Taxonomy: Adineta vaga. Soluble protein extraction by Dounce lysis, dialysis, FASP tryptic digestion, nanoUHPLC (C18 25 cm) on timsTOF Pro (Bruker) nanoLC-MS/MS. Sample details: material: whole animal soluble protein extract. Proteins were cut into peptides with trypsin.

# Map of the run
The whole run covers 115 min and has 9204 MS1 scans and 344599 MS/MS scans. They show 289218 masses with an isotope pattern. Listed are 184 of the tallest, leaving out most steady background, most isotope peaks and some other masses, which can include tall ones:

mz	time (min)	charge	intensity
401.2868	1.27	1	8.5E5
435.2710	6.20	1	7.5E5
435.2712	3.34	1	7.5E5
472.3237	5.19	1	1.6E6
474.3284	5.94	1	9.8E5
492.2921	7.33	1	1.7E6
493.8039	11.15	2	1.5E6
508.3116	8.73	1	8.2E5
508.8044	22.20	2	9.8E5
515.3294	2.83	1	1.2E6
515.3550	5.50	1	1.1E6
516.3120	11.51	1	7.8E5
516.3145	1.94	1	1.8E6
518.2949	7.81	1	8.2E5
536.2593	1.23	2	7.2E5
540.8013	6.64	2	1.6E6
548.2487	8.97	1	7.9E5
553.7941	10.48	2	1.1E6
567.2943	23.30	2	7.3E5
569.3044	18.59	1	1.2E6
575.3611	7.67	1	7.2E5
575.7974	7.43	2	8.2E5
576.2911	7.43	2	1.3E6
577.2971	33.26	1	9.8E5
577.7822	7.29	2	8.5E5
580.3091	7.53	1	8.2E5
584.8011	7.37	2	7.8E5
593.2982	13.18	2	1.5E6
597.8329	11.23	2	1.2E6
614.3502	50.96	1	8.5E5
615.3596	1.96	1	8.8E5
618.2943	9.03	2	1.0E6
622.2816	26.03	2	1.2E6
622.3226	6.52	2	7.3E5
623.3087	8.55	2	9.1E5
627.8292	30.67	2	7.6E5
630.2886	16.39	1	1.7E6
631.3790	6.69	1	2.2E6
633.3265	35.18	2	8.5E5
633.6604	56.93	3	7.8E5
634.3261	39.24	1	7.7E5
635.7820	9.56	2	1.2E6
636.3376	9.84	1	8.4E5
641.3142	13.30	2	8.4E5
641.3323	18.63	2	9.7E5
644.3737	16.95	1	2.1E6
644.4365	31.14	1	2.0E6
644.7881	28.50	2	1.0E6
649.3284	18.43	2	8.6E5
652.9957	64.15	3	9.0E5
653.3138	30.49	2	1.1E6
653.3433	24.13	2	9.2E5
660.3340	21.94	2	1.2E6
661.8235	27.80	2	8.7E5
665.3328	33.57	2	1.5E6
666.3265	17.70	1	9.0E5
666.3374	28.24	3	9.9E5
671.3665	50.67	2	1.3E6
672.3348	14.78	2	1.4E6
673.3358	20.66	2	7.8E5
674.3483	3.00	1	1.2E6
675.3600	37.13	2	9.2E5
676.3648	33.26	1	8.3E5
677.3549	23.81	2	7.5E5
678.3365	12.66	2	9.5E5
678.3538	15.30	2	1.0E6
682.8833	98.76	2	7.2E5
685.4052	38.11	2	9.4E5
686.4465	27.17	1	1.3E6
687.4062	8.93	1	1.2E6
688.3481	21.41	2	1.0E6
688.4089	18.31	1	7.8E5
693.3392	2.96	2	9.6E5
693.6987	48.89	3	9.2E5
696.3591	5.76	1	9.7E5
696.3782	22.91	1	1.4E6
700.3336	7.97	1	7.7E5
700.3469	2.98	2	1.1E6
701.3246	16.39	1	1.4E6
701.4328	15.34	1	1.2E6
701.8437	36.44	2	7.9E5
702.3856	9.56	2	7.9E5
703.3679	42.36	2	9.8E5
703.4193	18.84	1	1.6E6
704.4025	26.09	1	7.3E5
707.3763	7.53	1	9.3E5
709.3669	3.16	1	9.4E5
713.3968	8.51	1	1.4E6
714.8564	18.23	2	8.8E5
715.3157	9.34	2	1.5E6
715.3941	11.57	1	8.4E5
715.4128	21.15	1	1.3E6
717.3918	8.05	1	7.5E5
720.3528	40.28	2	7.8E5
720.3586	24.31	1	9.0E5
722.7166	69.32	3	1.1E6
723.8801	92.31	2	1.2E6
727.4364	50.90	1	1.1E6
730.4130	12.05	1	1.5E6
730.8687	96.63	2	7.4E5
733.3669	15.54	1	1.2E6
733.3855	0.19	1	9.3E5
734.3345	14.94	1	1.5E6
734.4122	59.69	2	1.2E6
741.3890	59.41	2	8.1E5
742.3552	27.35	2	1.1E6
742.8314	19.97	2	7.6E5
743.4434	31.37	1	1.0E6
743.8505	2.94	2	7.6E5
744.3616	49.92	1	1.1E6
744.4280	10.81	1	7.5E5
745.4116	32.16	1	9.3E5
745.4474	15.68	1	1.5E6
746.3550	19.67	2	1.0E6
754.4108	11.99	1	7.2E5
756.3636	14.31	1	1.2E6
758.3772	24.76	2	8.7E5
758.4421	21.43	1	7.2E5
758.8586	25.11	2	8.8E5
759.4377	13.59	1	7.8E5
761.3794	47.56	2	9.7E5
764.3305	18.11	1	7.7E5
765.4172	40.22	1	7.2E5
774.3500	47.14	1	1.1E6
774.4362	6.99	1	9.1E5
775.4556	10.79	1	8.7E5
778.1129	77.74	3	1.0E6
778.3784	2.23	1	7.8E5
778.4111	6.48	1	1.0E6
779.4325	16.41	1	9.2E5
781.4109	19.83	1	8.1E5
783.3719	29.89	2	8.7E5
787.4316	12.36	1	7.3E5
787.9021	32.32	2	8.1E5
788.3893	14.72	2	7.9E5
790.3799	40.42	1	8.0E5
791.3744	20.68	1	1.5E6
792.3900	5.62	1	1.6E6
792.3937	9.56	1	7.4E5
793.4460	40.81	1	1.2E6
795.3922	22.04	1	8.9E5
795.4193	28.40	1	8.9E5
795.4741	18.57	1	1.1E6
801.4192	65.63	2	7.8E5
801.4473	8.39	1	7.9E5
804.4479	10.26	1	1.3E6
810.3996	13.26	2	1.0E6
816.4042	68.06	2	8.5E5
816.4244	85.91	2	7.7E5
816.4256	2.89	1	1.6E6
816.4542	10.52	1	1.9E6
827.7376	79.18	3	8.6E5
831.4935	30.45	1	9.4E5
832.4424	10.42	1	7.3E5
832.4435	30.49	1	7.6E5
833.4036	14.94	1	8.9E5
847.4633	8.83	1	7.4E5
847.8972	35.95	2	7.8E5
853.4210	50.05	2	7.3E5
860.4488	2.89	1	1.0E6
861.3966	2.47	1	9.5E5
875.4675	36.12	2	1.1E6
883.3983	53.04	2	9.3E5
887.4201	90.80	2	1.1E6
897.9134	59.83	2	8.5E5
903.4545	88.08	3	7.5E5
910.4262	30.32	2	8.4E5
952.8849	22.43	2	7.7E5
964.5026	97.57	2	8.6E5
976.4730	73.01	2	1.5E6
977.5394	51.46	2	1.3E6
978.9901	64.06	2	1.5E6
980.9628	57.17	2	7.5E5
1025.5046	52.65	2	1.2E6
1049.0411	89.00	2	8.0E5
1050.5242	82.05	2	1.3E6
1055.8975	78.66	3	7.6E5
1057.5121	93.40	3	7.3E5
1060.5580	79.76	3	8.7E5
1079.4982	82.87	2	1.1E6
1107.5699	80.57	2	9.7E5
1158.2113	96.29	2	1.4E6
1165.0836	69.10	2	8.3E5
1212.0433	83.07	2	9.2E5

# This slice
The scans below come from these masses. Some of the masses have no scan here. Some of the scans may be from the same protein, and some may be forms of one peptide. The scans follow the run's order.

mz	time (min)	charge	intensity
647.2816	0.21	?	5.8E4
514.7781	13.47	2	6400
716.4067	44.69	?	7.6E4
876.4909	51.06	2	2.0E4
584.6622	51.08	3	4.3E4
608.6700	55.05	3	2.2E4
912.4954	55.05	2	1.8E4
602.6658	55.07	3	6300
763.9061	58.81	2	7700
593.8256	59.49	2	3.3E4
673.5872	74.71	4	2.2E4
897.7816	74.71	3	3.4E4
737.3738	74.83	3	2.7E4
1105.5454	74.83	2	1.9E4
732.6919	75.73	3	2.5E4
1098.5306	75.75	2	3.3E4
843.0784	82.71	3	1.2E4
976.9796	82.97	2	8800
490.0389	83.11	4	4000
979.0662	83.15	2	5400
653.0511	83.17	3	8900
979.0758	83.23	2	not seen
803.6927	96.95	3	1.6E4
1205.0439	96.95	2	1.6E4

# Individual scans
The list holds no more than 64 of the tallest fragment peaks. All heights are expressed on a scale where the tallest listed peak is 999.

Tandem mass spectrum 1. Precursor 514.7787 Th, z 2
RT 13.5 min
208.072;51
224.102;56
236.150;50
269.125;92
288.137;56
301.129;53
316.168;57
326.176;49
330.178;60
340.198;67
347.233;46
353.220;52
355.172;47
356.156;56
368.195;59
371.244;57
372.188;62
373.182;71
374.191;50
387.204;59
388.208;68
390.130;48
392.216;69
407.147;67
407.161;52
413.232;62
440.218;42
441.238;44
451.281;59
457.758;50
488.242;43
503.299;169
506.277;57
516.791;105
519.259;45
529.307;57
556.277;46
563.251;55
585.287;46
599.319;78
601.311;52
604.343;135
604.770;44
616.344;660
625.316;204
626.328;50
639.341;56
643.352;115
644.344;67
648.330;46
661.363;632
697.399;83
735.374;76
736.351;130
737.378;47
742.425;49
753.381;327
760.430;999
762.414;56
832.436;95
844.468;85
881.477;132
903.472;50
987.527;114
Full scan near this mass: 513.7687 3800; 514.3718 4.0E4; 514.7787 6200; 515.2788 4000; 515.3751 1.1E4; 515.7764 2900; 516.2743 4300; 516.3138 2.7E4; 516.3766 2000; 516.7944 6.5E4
Suggested sequence: NAT[Dehydrated]VGTLSQR [0.85]
Peak assignments:
269.125 b3
340.198 a4
368.195 b4
373.182 y3-NH3
413.232 y8-H2O++
457.758 y9++
503.299 y4
604.343 y5
639.341 b7
643.352 y6-H2O
644.344 y6-NH3
661.363 y6
742.425 y7-H2O
760.430 y7

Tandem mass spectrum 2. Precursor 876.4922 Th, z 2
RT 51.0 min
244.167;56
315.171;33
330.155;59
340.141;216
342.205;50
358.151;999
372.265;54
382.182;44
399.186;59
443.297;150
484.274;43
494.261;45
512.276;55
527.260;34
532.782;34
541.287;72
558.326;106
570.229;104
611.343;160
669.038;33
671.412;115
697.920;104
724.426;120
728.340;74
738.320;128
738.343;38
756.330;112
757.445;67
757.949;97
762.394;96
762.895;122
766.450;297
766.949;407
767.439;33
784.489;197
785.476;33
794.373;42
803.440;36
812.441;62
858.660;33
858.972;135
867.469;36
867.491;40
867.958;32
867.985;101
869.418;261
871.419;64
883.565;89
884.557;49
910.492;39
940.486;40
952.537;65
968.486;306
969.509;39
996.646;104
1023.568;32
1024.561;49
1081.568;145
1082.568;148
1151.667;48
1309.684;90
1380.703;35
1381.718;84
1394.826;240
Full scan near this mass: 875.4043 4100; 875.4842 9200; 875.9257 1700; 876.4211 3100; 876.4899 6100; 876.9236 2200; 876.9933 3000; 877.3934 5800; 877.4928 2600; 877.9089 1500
Suggested sequence: GYHPDSVLVIIDAKPK [0.99]
Peak assignments:
244.167 y2
330.155 a3
340.141 b3-H2O
342.205 int IID
358.151 b3
372.265 y3
399.186 int PDSV
443.297 y4
512.276 int PDSVL
541.287 b10++
558.326 y5
570.229 b5
611.343 int PDSVLV
671.412 y6
697.920 y13++
728.340 a7
738.320 b7-H2O
756.330 b7
757.445 y14-H2O++
757.949 y14-H2O++ isotope
766.450 y14++
766.949 y14++ isotope
784.489 y7
803.440 b15++
867.491 parent-H2O++
867.985 parent-NH3++
869.418 b8
883.565 y8
940.486 a9
968.486 b9
996.646 y9
1081.568 b10
1082.568 b10 isotope
1309.684 b12
1380.703 b13
1394.826 y13

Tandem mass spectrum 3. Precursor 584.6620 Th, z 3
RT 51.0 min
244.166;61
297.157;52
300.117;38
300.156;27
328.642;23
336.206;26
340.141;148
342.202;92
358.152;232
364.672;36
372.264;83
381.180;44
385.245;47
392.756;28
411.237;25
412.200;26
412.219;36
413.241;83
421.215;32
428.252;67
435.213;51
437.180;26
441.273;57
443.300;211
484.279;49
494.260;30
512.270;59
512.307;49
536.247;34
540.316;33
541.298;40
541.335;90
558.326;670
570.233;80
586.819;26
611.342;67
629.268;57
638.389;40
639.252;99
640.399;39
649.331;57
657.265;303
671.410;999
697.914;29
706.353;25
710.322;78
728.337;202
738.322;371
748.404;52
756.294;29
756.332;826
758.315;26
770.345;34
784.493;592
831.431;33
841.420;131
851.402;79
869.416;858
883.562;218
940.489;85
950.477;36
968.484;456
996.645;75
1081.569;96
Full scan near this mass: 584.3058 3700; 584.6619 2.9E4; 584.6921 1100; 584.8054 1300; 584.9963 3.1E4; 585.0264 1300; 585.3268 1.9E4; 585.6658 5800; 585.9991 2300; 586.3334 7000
The same neutral mass as scan 2, at another charge and at about the same time. Recurring here: scan 2's y3, y4, y5, y6, y7, y8, y9 and y13++.
Suggested sequence: GYHPDSVLVIIDAKPK [0.99]
Peak assignments:
244.166 y2
300.117 int PDS
300.156 int IDA
336.206 y6++
340.141 b3-H2O
342.202 int IID
358.152 b3
372.264 y3
412.219 int DAKP
413.241 int IIDA
428.252 int IDAK
435.213 b8++
437.180 int HPDS
441.273 int VIID
443.300 y4
512.270 int PDSVL
540.316 y5-H2O
541.298 y5-NH3
558.326 y5
570.233 b5
611.342 int PDSVLV
629.268 a6
639.252 b6-H2O
657.265 b6
671.410 y6
697.914 y13++
728.337 a7
738.322 b7-H2O
756.332 b7
784.493 y7
841.420 a8
851.402 b8-H2O
869.416 b8
883.562 y8
940.489 a9
950.477 b9-H2O
968.484 b9
996.645 y9
1081.569 b10

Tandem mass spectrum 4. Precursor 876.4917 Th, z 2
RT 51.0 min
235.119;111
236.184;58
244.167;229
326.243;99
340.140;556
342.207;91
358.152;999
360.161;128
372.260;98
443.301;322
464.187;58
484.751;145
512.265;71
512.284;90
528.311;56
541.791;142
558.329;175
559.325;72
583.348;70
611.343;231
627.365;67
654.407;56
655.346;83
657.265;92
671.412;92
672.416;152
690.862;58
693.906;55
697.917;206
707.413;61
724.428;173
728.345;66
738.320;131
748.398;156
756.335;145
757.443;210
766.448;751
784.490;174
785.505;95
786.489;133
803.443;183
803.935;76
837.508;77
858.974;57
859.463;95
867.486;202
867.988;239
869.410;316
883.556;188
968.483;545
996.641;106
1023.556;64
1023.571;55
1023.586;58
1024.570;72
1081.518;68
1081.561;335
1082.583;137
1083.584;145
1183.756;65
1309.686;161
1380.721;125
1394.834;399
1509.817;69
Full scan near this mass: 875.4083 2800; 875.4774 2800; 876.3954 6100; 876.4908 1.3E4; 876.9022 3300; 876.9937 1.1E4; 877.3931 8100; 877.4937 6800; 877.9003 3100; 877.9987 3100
Same precursor as scan 2 and at about the same time. The peaks in common include scan 2's y5, y6, y7, y8, y9, y13, y13++ and y14++.
Suggested sequence: GYHPDSVLVIIDAKPK [0.99]
Peak assignments:
235.119 int HP
244.167 y2
326.243 int LVI
340.140 b3-H2O
342.207 int IID
358.152 b3
372.260 y3
443.301 y4
484.751 b9++
558.329 y5
611.343 int PDSVLV
655.346 b12++
657.265 b6
671.412 y6
690.862 b13++
697.917 y13++
738.320 b7-H2O
756.335 b7
757.443 y14-H2O++
766.448 y14++
784.490 y7
803.443 b15++
867.486 parent-H2O++
867.988 parent-NH3++
869.410 b8
883.556 y8
968.483 b9
996.641 y9
1081.561 b10
1309.686 b12
1380.721 b13
1394.834 y13

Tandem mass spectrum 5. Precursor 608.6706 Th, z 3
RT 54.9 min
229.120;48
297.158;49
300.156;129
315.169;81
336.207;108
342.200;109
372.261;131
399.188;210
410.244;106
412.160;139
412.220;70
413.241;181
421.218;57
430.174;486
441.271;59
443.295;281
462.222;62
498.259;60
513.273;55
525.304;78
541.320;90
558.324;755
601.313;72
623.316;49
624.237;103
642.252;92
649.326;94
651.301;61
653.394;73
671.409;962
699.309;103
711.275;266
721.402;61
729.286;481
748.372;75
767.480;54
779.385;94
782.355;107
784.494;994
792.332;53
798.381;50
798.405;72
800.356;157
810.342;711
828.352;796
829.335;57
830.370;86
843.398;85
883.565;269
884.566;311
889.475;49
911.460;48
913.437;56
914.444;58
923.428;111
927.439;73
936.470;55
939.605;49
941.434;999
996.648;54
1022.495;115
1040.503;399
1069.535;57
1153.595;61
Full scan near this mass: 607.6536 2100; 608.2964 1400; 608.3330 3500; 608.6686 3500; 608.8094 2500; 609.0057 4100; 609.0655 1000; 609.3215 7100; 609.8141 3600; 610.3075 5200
Suggested sequence: EYHPDSVLVIIDAKPK [0.99]
Peak assignments:
229.120 int ID
300.156 int IDA
315.169 int DAK
336.207 y6++
342.200 int IID
372.261 y3
399.188 int PDSV
412.160 b3-H2O
412.220 int DAKP
413.241 int IIDA
430.174 b3
441.271 int VIID
443.295 y4
462.222 b8-H2O++
558.324 y5
624.237 b5-H2O
642.252 b5
653.394 y6-H2O
671.409 y6
711.275 b6-H2O
729.286 b6
784.494 y7
800.356 a7
810.342 b7-H2O
828.352 b7
883.565 y8
913.437 a8
914.444 a8 isotope
923.428 b8-H2O
941.434 b8
996.648 y9
1022.495 b9-H2O
1040.503 b9
1153.595 b10

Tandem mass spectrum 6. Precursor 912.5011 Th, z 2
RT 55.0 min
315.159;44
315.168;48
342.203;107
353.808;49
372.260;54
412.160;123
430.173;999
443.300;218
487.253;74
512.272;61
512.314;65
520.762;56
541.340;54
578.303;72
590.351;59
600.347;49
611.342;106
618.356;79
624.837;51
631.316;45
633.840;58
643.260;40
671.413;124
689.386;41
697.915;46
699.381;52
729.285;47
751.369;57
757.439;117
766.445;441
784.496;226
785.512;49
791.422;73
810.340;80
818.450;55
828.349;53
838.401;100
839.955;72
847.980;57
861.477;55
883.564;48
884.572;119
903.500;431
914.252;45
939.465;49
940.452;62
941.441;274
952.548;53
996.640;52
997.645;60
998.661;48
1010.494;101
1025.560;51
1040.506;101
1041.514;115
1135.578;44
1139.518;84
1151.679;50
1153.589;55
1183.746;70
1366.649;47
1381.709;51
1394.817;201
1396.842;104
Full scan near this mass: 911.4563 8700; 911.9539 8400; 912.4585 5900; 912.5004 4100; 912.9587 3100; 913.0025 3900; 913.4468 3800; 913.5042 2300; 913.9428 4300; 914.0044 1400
Same neutral mass as scan 5, in a different charge state and at about the same time. Recurring here: that scan's b9, b10, y3, y4, y6, y7, y8 and y9.
Suggested sequence: EYHPDSVLVIIDAKPK [0.99]
Peak assignments:
315.168 int DAK
342.203 int IID
372.260 y3
412.160 b3-H2O
430.173 b3
443.300 y4
512.272 int PDSVL
520.762 b9++
611.342 int PDSVLV
624.837 b11-H2O++
633.840 b11++
671.413 y6
697.915 y13++
729.285 b6
757.439 y14-H2O++
766.445 y14++
784.496 y7
810.340 b7-H2O
828.349 b7
847.980 y15++
883.564 y8
903.500 parent-H2O++
941.441 b8
996.640 y9
997.645 y9 isotope
1040.506 b9
1041.514 b9 isotope
1135.578 b10-H2O
1153.589 b10
1381.709 b12
1394.817 y13

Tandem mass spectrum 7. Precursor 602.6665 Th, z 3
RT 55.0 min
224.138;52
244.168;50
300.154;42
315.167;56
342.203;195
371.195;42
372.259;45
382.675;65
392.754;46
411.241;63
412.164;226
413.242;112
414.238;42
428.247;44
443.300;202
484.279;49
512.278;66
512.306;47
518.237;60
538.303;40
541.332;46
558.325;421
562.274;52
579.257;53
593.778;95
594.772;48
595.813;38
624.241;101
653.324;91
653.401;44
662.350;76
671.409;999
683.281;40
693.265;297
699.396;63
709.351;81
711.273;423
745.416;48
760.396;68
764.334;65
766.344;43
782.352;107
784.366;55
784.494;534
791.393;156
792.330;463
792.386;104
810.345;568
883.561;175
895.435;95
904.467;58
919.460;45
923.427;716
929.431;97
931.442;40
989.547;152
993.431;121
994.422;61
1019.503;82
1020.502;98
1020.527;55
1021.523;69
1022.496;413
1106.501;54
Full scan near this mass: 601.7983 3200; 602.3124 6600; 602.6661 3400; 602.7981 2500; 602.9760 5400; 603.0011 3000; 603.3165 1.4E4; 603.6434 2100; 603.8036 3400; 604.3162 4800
Relative to scan 6, the neutral mass is about 18.01 Da lighter. Recurring here: scan 6's y3, y4, y6, y7 and y8. Moved by the same mass: scan 6's b3 to 412.164, b6 to 711.273, b7 to 810.345, b8 to 923.427, b9 to 1022.496.
Suggested sequence: [Glu->pyro-Glu]-EYHPDSVLVIIDAKPK [0.75]
Peak assignments:
244.168 y2
300.154 int IDA
315.167 int DAK
342.203 int IID
372.259 y3
392.754 y7++
412.164 b3
413.242 int IIDA
443.300 y4
558.325 y5
624.241 b5
653.401 y6-H2O
671.409 y6
683.281 a6
693.265 b6-H2O
711.273 b6
782.352 a7
784.494 y7
792.330 b7-H2O
810.345 b7
883.561 y8
895.435 a8
923.427 b8
1022.496 b9

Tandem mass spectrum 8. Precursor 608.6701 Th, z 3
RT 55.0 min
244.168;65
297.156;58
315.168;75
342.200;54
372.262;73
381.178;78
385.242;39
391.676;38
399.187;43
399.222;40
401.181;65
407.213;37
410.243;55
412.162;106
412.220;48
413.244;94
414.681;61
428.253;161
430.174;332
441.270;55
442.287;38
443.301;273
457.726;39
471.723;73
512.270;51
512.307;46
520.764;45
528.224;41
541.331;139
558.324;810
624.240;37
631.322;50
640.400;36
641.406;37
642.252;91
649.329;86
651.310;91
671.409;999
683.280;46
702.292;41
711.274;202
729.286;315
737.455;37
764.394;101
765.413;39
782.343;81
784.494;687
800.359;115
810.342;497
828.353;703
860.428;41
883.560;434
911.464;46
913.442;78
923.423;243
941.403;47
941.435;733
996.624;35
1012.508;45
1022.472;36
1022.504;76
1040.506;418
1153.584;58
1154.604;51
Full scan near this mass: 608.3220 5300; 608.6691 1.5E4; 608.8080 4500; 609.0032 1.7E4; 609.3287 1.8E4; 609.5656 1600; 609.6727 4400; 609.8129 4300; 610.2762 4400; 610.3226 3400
Same neutral mass as scan 6, in a different charge state and at about the same time. Shared peaks include scan 6's b9, b9++, b10, y3, y4, y6, y7 and y8.
Suggested sequence: EYHPDSVLVIIDAKPK [0.99]
Peak assignments:
244.168 y2
315.168 int DAK
372.262 y3
399.187 int PDSV
412.162 b3-H2O
412.220 int DAKP
414.681 b7++
428.253 int IDAK
430.174 b3
441.270 int VIID
442.287 y8++
443.301 y4
512.270 int PDSVL
520.764 b9++
558.324 y5
624.240 b5-H2O
642.252 b5
671.409 y6
711.274 b6-H2O
729.286 b6
784.494 y7
800.359 a7
810.342 b7-H2O
828.353 b7
883.560 y8
913.442 a8
923.423 b8-H2O
941.435 b8
1012.508 a9
1022.504 b9-H2O
1040.506 b9
1153.584 b10

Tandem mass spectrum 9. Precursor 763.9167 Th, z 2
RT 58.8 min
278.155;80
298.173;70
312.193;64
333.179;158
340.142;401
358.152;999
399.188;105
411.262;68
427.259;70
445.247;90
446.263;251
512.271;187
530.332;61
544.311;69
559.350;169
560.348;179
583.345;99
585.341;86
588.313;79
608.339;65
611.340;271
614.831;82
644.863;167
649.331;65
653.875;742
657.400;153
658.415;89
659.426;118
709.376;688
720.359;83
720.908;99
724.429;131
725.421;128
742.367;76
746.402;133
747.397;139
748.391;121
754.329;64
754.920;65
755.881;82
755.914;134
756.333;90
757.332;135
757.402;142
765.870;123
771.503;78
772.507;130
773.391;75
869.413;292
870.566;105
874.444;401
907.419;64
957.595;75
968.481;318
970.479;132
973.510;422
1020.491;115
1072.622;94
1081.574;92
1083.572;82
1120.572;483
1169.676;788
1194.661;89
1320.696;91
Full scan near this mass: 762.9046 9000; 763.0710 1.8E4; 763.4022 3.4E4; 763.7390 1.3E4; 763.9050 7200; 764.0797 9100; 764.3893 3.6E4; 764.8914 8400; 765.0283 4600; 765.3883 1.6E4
Compared with scan 3, this peptide measures about 225.15 Da lighter. Recurring here: that scan's b3, b7, b8, b9 and b10. Moved by the same mass: scan 3's y5 to 333.179 (y3 here), y6 to 446.263 (y4 here), y7 to 559.350 (y5 here), y8 to 658.415 (y6 here), y9 to 771.503 (y7 here).
Suggested sequence: GYHPDSVLVIIDAK [0.99]
Peak assignments:
333.179 y3
340.142 b3-H2O
358.152 b3
399.188 int PDSV
446.263 y4
512.271 int PDSVL
559.350 y5
585.341 y11++
611.340 int PDSVLV
644.863 y12-H2O++
653.875 y12++
658.415 y6
754.920 parent-H2O++
756.333 b7
771.503 y7
869.413 b8
870.566 y8
957.595 y9
968.481 b9
1072.622 y10
1081.574 b10
1169.676 y11
1194.661 b11

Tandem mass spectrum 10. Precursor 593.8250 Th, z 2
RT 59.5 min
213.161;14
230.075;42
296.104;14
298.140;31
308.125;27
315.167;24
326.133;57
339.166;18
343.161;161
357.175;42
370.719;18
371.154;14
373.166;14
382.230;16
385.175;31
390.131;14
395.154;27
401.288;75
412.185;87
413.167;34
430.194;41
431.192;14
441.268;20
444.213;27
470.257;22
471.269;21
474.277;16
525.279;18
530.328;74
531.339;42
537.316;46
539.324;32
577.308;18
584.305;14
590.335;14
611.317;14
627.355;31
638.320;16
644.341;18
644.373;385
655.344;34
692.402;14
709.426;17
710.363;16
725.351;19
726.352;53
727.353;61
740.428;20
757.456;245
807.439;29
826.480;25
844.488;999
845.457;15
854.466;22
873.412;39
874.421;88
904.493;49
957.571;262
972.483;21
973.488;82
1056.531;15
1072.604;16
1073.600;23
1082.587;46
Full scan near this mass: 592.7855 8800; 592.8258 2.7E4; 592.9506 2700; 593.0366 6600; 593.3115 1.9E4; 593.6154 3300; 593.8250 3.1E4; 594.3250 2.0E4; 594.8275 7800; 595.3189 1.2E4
Suggested sequence: NDISINELIR [0.99]
Peak assignments:
230.075 b2
315.167 a3
326.133 b3-NH3
339.166 int INE-H2O
343.161 b3
357.175 int INE
370.719 y6-NH3++
401.288 y3
412.185 b4-H2O
413.167 b4-NH3
430.194 b4
470.257 int INEL
530.328 y4
627.355 y5-NH3
644.373 y5
740.428 y6-NH3
757.456 y6
826.480 y7-H2O
844.488 y7
957.571 y8
1072.604 y9

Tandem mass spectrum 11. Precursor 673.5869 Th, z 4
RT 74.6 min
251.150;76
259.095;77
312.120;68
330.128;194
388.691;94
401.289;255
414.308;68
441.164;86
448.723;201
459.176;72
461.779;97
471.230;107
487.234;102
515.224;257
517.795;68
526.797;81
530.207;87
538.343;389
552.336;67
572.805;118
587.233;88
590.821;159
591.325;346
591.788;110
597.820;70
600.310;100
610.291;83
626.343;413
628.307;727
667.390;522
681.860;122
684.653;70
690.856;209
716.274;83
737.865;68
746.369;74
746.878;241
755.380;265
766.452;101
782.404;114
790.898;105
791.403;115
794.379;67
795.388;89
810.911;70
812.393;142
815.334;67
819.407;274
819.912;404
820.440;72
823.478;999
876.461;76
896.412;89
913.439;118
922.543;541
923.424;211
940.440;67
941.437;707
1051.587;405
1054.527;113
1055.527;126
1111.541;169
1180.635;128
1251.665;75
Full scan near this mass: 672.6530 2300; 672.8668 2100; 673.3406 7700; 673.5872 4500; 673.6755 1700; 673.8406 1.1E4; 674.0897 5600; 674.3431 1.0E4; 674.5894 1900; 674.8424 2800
Suggested sequence: TFEHLPSEIGAEEAEEVGVEHLLR [0.99]
Peak assignments:
251.150 int HL
312.120 int AEE-H2O
330.128 int AEE
401.289 y3
461.779 y8++
471.230 b8++
515.224 b4
517.795 y9-NH3++
538.343 y4
590.821 y10++
591.788 b11++
600.310 a5
610.291 b5-H2O
626.343 y11++
628.307 b5
667.390 y5
681.860 y12-H2O++
690.856 y12++
746.369 y13-H2O++
746.878 y13-NH3++
755.380 y13++
766.452 y6
790.898 y14++
791.403 y14++ isotope
794.379 b7-H2O
810.911 y15-NH3++
812.393 b7
819.407 y15++
819.912 y15++ isotope
823.478 y7
913.439 a8
922.543 y8
923.424 b8-H2O
941.437 b8
1051.587 y9
1054.527 b9
1055.527 b9 isotope
1111.541 b10
1180.635 y10
1251.665 y11

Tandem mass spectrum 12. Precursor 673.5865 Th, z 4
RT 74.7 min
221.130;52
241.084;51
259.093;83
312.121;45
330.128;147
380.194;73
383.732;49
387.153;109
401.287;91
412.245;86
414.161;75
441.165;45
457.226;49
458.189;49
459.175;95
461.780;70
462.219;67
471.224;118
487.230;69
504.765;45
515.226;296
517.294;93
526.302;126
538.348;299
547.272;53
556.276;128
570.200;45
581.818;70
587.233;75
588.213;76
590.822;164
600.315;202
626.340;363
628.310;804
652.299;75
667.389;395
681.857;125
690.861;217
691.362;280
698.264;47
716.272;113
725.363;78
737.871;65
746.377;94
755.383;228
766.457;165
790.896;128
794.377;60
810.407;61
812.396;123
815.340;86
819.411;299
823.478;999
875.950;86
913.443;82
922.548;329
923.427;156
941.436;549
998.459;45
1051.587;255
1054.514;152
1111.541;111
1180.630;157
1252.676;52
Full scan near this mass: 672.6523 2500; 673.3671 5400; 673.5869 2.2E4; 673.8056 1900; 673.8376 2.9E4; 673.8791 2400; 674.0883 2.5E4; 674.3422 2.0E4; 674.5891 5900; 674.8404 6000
The same precursor as scan 11 and at about the same time. Shared peaks include scan 11's y9, y10, y10++, y11++, y12++, y13++, y14++ and y15++.
Suggested sequence: TFEHLPSEIGAEEAEEVGVEHLLR [0.99]
Peak assignments:
221.130 a2
241.084 int EE-H2O
259.093 int EE
312.121 int AEE-H2O
330.128 int AEE
380.194 int EHL
383.732 y6++
387.153 int GAEE
401.287 y3
412.245 y7++
459.175 int EEAE
461.780 y8++
462.219 b8-H2O++
471.224 b8++
487.230 a4
515.226 b4
517.294 y9-H2O++
526.302 y9++
538.348 y4
547.272 b10-H2O++
556.276 b10++
581.818 y10-H2O++
590.822 y10++
600.315 a5
626.340 y11++
628.310 b5
667.389 y5
681.857 y12-H2O++
690.861 y12++
691.362 y12++ isotope
725.363 b6
746.377 y13-H2O++
755.383 y13++
766.457 y6
790.896 y14++
794.377 b7-H2O
810.407 y15-H2O++
812.396 b7
819.411 y15++
823.478 y7
875.950 y16++
913.443 a8
922.548 y8
923.427 b8-H2O
941.436 b8
1051.587 y9
1054.514 b9
1111.541 b10
1180.630 y10

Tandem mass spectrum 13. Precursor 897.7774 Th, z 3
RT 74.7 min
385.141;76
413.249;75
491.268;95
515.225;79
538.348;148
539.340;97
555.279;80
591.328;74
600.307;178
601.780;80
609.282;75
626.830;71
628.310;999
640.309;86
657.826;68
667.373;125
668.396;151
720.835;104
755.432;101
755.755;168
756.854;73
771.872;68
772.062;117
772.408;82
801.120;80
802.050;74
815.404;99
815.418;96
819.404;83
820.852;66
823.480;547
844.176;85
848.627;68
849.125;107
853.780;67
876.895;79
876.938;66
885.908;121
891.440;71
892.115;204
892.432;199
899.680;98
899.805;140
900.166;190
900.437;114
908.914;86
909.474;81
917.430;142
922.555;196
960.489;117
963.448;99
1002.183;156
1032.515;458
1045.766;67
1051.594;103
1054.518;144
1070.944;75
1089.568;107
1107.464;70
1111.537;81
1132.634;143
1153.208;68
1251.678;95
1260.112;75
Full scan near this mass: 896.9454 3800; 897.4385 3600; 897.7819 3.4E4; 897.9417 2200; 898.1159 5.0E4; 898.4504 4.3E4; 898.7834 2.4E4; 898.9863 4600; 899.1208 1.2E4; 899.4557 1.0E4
The same neutral mass as scan 12, in a different charge state and at about the same time. Shared peaks include scan 12's b5, b9, b10, y4, y7, y8, y9 and y15++.
Suggested sequence: TFEHLPSEIGAEEAEEVGVEHLLR [0.90]
Peak assignments:
515.225 b4
538.348 y4
555.279 int PSEIGA
628.310 b5
720.835 b13++
772.062 y21+++
819.404 y15++
823.480 y7
892.115 parent-NH3+++
922.555 y8
963.448 b18++
1032.515 y19++
1051.594 y9
1054.518 b9
1111.537 b10
1251.678 y11

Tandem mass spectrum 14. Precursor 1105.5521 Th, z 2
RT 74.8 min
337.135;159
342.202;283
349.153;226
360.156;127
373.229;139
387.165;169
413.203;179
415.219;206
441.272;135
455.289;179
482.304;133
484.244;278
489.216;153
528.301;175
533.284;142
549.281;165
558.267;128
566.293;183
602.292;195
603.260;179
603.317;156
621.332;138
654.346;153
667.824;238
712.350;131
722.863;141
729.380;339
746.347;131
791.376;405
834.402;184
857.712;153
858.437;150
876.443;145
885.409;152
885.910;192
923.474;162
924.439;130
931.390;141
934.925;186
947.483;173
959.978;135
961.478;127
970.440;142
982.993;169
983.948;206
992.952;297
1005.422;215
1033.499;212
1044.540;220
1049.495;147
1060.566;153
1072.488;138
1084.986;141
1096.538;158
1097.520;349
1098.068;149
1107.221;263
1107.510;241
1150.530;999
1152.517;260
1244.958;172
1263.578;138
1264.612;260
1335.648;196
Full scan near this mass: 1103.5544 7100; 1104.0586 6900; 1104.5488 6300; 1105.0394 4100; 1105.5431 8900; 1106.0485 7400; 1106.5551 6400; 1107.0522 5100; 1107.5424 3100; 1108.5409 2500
Suggested sequence: ILDVSNSFALPFDEEEKEK [0.99]
Peak assignments:
342.202 b3
360.156 int PFD
415.219 int LDVS
441.272 b4
528.301 b5
533.284 y4
667.824 y11++
712.350 b7-NH3
729.380 b7
791.376 y6
858.437 b8-H2O
876.443 b8
885.409 y15++
885.910 y15++ isotope
947.483 b9
983.948 y17-NH3++
1060.566 b10
1096.538 parent-H2O++
1150.530 y9

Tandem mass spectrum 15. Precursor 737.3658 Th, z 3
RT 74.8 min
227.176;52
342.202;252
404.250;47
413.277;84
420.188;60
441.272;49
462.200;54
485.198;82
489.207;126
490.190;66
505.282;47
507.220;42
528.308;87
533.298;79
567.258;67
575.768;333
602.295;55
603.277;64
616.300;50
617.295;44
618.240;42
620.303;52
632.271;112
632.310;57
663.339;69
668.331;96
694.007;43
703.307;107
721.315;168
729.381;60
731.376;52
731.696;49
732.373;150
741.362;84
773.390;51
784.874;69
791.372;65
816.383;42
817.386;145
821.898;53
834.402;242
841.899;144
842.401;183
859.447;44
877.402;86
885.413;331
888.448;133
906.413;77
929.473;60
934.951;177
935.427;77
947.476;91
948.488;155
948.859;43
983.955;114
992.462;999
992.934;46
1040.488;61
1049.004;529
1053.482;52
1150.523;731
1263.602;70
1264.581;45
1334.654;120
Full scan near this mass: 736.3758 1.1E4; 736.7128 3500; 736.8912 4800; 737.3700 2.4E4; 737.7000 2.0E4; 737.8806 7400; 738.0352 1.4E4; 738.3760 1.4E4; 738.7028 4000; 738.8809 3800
Same neutral mass as scan 14, in a different charge state and at about the same time. The peaks in common include that scan's b3, b4, b5, b7, b9, y6, y9 and y15++.
Suggested sequence: ILDVSNSFALPFDEEEKEK [0.99]
Peak assignments:
227.176 b2
342.202 b3
404.250 y3
413.277 a4
420.188 int NSFA
441.272 b4
528.308 b5
533.298 y4
567.258 y9-NH3++
575.768 y9++
618.240 int PFDEE
632.310 y10++
729.381 b7
731.376 parent-H2O+++
731.696 parent-NH3+++
741.362 y12++
784.874 y13++
791.372 y6
841.899 y14++
842.401 y14++ isotope
885.413 y15++
906.413 y7
929.473 b9-H2O
934.951 y16++
947.476 b9
983.955 y17-NH3++
992.462 y17++
1040.488 y18-NH3++
1049.004 y18++
1053.482 y8
1150.523 y9
1263.602 y10
1334.654 y11

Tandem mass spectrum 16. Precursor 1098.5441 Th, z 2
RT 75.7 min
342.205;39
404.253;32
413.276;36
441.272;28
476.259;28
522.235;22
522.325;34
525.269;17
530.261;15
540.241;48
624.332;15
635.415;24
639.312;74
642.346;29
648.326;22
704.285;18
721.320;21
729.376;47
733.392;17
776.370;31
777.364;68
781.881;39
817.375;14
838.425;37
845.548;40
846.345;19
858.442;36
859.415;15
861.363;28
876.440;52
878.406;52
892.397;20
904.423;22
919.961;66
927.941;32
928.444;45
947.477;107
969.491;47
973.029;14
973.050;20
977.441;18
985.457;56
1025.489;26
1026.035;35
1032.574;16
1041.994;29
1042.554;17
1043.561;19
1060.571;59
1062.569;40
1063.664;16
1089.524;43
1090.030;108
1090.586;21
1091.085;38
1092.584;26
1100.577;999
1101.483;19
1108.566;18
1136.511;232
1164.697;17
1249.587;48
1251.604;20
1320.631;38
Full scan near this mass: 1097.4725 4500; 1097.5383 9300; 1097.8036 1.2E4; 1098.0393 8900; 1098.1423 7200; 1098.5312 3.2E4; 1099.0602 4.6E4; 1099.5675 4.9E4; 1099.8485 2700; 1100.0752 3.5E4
Suggested sequence: ILDVSNSFALPFDEEDKEK [0.99]
Peak assignments:
342.205 b3
404.253 y3
413.276 a4
441.272 b4
624.332 b6-H2O
642.346 b6
648.326 y5
729.376 b7
777.364 y6
858.442 b8-H2O
859.415 b8-NH3
876.440 b8
878.406 y15++
892.397 y7
927.941 y16++
928.444 y16++ isotope
947.477 b9
985.457 y17++
1025.489 b18++
1032.574 a10
1041.994 y18++
1042.554 b10-H2O
1043.561 b10-H2O isotope
1060.571 b10
1089.524 parent-H2O++
1090.030 parent-NH3++
1136.511 y9
1249.587 y10
1320.631 y11
Probably mixed in: HDSSIVHQETFAPILYVLK (2+, m/z 1099.09): y4 522.325, b5 540.241, y5 635.415, b6 639.312, b7 776.370, y7 845.548, b8 904.423, y10 1164.697

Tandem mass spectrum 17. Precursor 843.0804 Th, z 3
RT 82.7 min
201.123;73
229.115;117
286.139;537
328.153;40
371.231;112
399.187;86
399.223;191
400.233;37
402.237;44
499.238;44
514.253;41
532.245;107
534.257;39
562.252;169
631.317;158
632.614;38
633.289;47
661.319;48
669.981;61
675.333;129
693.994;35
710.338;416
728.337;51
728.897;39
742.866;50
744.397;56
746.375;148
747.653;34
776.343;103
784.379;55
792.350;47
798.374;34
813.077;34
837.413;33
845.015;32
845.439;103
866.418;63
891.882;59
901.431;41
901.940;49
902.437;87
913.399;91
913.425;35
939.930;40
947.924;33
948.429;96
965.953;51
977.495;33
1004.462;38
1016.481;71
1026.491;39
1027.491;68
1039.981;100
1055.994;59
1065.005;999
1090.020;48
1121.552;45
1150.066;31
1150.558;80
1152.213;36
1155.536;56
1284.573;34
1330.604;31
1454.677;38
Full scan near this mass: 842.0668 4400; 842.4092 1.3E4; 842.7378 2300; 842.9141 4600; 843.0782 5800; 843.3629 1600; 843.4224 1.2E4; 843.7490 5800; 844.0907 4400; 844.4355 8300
Suggested sequence: DLGLPTEAYIAVEEIHDDGSPASK [0.99]
Peak assignments:
201.123 a2
229.115 b2
286.139 b3
328.153 int PTE
371.231 a4
399.187 int PTEA
399.223 b4
402.237 y4
562.252 int PTEAY
661.319 y7
675.333 int PTEAYI
776.343 y8
784.379 y15++
837.413 parent-NH3+++
901.431 y17++
901.940 y17++ isotope
902.437 y17++ 2nd isotope
913.399 y9
965.953 y18++
1016.481 y19++
1026.491 y10
1055.994 y20-H2O++
1065.005 y20++
1121.552 y21++
1150.066 y22++
1150.558 y22++ isotope
1155.536 y11
1284.573 y12
1454.677 y14

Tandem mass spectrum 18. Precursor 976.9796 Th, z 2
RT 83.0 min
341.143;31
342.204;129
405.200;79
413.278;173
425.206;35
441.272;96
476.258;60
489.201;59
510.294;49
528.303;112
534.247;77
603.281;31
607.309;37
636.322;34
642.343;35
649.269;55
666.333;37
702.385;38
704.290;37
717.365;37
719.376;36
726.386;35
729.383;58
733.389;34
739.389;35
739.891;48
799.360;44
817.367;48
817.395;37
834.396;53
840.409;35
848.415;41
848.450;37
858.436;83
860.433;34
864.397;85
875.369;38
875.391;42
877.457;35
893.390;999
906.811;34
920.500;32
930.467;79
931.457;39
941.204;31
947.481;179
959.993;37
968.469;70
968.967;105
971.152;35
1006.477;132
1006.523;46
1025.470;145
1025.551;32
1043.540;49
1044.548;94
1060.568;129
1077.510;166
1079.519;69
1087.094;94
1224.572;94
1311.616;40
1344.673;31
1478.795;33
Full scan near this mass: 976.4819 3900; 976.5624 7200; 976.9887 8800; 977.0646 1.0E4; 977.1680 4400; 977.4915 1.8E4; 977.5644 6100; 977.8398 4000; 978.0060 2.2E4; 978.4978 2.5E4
Against scan 15, this peptide measures about 257.13 Da lighter. The peaks in common include scan 15's b3, b4, b5, b7 and b9. Moved by the same mass: that scan's y6 to 534.247 (y4 here), y7 to 649.269 (y5 here), y9 to 893.390 (y7 here), y10 to 1006.477 (y8 here), y11 to 1077.510 (y9 here).
Suggested sequence: ILDVSNSFALPFDEEEK [0.99]
Peak assignments:
342.204 b3
405.200 y3
413.278 a4
441.272 b4
489.201 int PFDE
510.294 b5-H2O
528.303 b5
534.247 y4
642.343 b6
649.269 y5
729.383 b7
858.436 b8-H2O
875.369 y7-H2O
893.390 y7
930.467 b9-NH3
947.481 b9
968.469 parent-NH3++
968.967 parent-NH3++ isotope
1006.477 y8
1043.540 b10-NH3
1060.568 b10
1077.510 y9
1224.572 y10
1311.616 y11

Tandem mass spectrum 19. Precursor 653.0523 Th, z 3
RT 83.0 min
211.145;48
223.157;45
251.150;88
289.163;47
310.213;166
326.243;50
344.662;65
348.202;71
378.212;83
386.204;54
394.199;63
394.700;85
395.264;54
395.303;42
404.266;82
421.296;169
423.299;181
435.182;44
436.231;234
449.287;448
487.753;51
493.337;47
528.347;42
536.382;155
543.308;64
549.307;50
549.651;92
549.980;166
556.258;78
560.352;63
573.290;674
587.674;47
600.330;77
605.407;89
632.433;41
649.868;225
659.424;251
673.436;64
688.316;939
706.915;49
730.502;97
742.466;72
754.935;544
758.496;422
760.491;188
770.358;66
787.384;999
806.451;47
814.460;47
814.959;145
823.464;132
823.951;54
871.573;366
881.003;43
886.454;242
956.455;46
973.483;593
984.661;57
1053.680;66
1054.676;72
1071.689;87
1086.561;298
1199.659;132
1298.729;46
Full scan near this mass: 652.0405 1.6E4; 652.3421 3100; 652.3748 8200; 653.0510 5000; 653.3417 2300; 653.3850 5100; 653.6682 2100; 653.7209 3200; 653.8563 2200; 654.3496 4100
Suggested sequence: VIVHPLVLLSVVDHFNR [0.99]
Peak assignments:
211.145 int PL
289.163 y2
310.213 int PLV
326.243 int LVL
344.662 y5++
348.202 int HPL
394.199 y6++
421.296 a4
423.299 int PLVL
436.231 y3
449.287 b4
536.382 int PLVLL
549.307 y14+++
556.258 y4-NH3
573.290 y4
600.330 y10++
649.868 y11++
659.424 b6
688.316 y5
730.502 a7
754.935 y13++
758.496 b7
770.358 y6-NH3
787.384 y6
814.460 y14-H2O++
814.959 y14-NH3++
823.464 y14++
871.573 b8
886.454 y7
956.455 y8-NH3
973.483 y8
984.661 b9
1053.680 b10-H2O
1054.676 b10-H2O isotope
1071.689 b10
1086.561 y9
1199.659 y10
1298.729 y11

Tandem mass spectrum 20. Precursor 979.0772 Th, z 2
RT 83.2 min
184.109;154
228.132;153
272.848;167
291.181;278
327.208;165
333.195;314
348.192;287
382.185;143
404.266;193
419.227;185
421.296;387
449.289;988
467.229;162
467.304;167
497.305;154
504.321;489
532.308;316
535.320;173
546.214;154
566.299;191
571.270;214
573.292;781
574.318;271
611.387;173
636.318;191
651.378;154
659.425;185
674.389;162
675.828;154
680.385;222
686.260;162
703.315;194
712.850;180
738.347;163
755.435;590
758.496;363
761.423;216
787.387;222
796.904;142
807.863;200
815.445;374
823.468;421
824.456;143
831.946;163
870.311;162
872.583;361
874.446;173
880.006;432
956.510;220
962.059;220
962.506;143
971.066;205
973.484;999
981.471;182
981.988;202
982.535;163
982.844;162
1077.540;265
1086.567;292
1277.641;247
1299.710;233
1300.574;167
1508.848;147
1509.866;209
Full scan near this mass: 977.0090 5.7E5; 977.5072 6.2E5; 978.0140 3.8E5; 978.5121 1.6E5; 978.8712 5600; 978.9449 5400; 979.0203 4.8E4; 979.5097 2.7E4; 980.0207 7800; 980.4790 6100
The same neutral mass as scan 19, in a different charge state and at about the same time. The peaks in common include that scan's b4, b6, b7, y4, y6, y8, y9 and y14++.
Suggested sequence: VIVHPLVLLSVVDHFNR [0.98]
Peak assignments:
421.296 a4
449.289 b4
573.292 y4
659.425 b6
758.496 b7
787.387 y6
823.468 y14++
973.484 y8
1086.567 y9
1508.848 y13

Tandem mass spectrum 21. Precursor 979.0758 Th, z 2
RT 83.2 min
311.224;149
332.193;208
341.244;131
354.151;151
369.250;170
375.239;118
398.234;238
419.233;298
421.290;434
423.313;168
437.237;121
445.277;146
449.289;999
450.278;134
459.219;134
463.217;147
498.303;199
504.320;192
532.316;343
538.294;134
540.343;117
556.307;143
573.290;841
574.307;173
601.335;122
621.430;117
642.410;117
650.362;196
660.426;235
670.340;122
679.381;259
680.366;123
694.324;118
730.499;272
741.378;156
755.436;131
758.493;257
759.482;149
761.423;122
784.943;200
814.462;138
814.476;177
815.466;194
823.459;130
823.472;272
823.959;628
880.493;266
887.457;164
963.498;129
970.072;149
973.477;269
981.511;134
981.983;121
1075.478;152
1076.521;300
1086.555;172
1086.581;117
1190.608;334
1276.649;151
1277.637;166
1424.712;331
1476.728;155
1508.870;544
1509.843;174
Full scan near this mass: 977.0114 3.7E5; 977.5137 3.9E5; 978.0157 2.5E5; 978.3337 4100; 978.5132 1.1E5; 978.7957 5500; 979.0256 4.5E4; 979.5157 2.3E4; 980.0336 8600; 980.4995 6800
The same neutral mass as scan 19, in a different charge state and at about the same time. Shared peaks include scan 19's b4, b7, y4, y8, y9 and y14++.
Suggested sequence: VIVHPLVLLSVVDHFNR [0.90]
Peak assignments:
421.290 a4
449.289 b4
573.290 y4
730.499 a7
758.493 b7
814.462 y14-H2O++
823.459 y14++
970.072 parent-H2O++
973.477 y8
1086.581 y9
1508.870 y13

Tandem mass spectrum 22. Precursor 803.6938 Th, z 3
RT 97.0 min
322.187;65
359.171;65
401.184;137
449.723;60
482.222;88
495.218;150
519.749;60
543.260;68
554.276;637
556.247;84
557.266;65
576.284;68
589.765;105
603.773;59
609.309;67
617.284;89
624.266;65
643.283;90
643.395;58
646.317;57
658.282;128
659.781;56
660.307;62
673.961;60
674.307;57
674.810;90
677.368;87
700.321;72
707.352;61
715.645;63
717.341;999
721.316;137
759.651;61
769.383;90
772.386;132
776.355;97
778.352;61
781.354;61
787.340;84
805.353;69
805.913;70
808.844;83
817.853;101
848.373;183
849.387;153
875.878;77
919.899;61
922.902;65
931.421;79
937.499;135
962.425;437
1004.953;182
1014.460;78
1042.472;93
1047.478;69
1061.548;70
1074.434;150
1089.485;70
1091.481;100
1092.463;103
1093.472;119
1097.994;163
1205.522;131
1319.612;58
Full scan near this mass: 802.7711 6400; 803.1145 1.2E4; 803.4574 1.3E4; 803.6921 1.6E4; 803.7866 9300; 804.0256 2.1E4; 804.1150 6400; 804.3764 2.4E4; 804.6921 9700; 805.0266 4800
Suggested sequence: DVWFLDHEYLENMYTMFR [0.99]
Peak assignments:
322.187 y2
359.171 y5++
401.184 b3
495.218 int LDHE
543.260 int HEYL
554.276 y4
700.321 y5-NH3
717.341 y5
776.355 b6
781.354 b12++
808.844 y12-NH3++
848.373 y6
919.899 b14-NH3++
922.902 y14-NH3++
931.421 y14++
962.425 y7
1004.953 y15++
1042.472 b8
1074.434 y8-NH3
1089.485 y16-NH3++
1091.481 y8
1097.994 y16++
1205.522 b9

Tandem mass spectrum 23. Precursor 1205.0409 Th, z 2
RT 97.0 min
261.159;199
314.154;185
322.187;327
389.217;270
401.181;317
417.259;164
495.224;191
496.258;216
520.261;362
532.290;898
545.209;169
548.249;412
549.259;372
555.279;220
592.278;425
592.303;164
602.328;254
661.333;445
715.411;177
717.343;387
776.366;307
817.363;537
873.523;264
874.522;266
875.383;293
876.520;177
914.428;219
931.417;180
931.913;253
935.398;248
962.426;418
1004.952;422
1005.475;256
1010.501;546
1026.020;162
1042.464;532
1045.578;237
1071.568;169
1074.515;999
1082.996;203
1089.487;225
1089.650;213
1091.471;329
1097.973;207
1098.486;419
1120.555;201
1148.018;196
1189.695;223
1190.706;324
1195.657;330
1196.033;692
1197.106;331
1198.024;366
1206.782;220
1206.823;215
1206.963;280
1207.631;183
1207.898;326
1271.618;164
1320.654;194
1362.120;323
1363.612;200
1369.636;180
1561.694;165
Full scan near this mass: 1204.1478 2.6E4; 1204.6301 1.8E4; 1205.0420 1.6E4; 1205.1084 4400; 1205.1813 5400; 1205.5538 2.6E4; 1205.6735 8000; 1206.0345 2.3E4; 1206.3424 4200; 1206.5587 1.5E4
Same neutral mass as scan 22, at another charge and at about the same time. The peaks in common include scan 22's b8, y2, y5, y7, y8, y14++, y15++ and y16++.
Suggested sequence: DVWFLDHEYLENMYTMFR [0.99]
Peak assignments:
322.187 y2
401.181 b3
495.224 int LDHE
548.249 b4
661.333 b5
717.343 y5
776.366 b6
817.363 y12++
931.417 y14++
931.913 y14++ isotope
962.426 y7
1004.952 y15++
1042.464 b8
1089.487 y16-NH3++
1091.471 y8
1097.973 y16++
1196.033 parent-H2O++
1561.694 b12

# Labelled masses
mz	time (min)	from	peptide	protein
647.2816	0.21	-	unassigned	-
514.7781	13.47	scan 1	NAT[Dehydrated]VGTLSQR	26S proteasome non-ATPase regulatory subunit 7 (A0A814QWR9)
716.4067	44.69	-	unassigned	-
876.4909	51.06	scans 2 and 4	GYHPDSVLVIIDAKPK	26S proteasome non-ATPase regulatory subunit 7 (A0A814QWR9)
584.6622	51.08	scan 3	GYHPDSVLVIIDAKPK	26S proteasome non-ATPase regulatory subunit 7 (A0A814QWR9)
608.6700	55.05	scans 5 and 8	EYHPDSVLVIIDAKPK	a variant or close relative of 26S proteasome non-ATPase regulatory subunit 7 (A0A814QWR9)
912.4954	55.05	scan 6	EYHPDSVLVIIDAKPK	a variant or close relative of 26S proteasome non-ATPase regulatory subunit 7 (A0A814QWR9)
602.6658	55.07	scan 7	[Glu->pyro-Glu]-EYHPDSVLVIIDAKPK (uncertain)	a variant or close relative of 26S proteasome non-ATPase regulatory subunit 7 (A0A814QWR9), if the peptide is right
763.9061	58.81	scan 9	GYHPDSVLVIIDAK	26S proteasome non-ATPase regulatory subunit 7 (A0A814QWR9)
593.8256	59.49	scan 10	NDISINELIR	a variant or close relative of 26S proteasome non-ATPase regulatory subunit 7 (A0A814QWR9)
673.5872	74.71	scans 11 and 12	TFEHLPSEIGAEEAEEVGVEHLLR	26S proteasome non-ATPase regulatory subunit 7 (A0A814QWR9)
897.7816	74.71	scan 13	TFEHLPSEIGAEEAEEVGVEHLLR	26S proteasome non-ATPase regulatory subunit 7 (A0A814QWR9)
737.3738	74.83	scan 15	ILDVSNSFALPFDEEEKEK	26S proteasome non-ATPase regulatory subunit 7 (A0A814QWR9)
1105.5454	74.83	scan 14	ILDVSNSFALPFDEEEKEK	26S proteasome non-ATPase regulatory subunit 7 (A0A814QWR9)
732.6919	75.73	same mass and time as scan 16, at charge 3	ILDVSNSFALPFDEEDKEK	a variant or close relative of 26S proteasome non-ATPase regulatory subunit 7 (A0A814QWR9)
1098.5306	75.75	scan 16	ILDVSNSFALPFDEEDKEK	a variant or close relative of 26S proteasome non-ATPase regulatory subunit 7 (A0A814QWR9)
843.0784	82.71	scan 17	DLGLPTEAYIAVEEIHDDGSPASK	26S proteasome non-ATPase regulatory subunit 7 (A0A814QWR9)
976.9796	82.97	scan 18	ILDVSNSFALPFDEEEK	26S proteasome non-ATPase regulatory subunit 7 (A0A814QWR9)
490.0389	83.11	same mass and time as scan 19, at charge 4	VIVHPLVLLSVVDHFNR	a variant or close relative of 26S proteasome non-ATPase regulatory subunit 7 (A0A814QWR9)
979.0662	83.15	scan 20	VIVHPLVLLSVVDHFNR	a variant or close relative of 26S proteasome non-ATPase regulatory subunit 7 (A0A814QWR9)
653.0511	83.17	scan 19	VIVHPLVLLSVVDHFNR	a variant or close relative of 26S proteasome non-ATPase regulatory subunit 7 (A0A814QWR9)
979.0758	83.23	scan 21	VIVHPLVLLSVVDHFNR	a variant or close relative of 26S proteasome non-ATPase regulatory subunit 7 (A0A814QWR9)
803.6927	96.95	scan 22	DVWFLDHEYLENMYTMFR	26S proteasome non-ATPase regulatory subunit 7 (A0A814QWR9)
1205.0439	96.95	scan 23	DVWFLDHEYLENMYTMFR	26S proteasome non-ATPase regulatory subunit 7 (A0A814QWR9)

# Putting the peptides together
- Scans 1, 2, 3, 4, 5, 6, 8, 9, 10, 11, 12, 13, 14, 15, 16, 17, 18, 19, 20, 21, 22 and 23: 12 peptides of 26S proteasome non-ATPase regulatory subunit 7 (XAT740_LOCUS19601, A0A814QWR9, Adineta ricciae) or of its close relatives. Scan 7 may belong here too.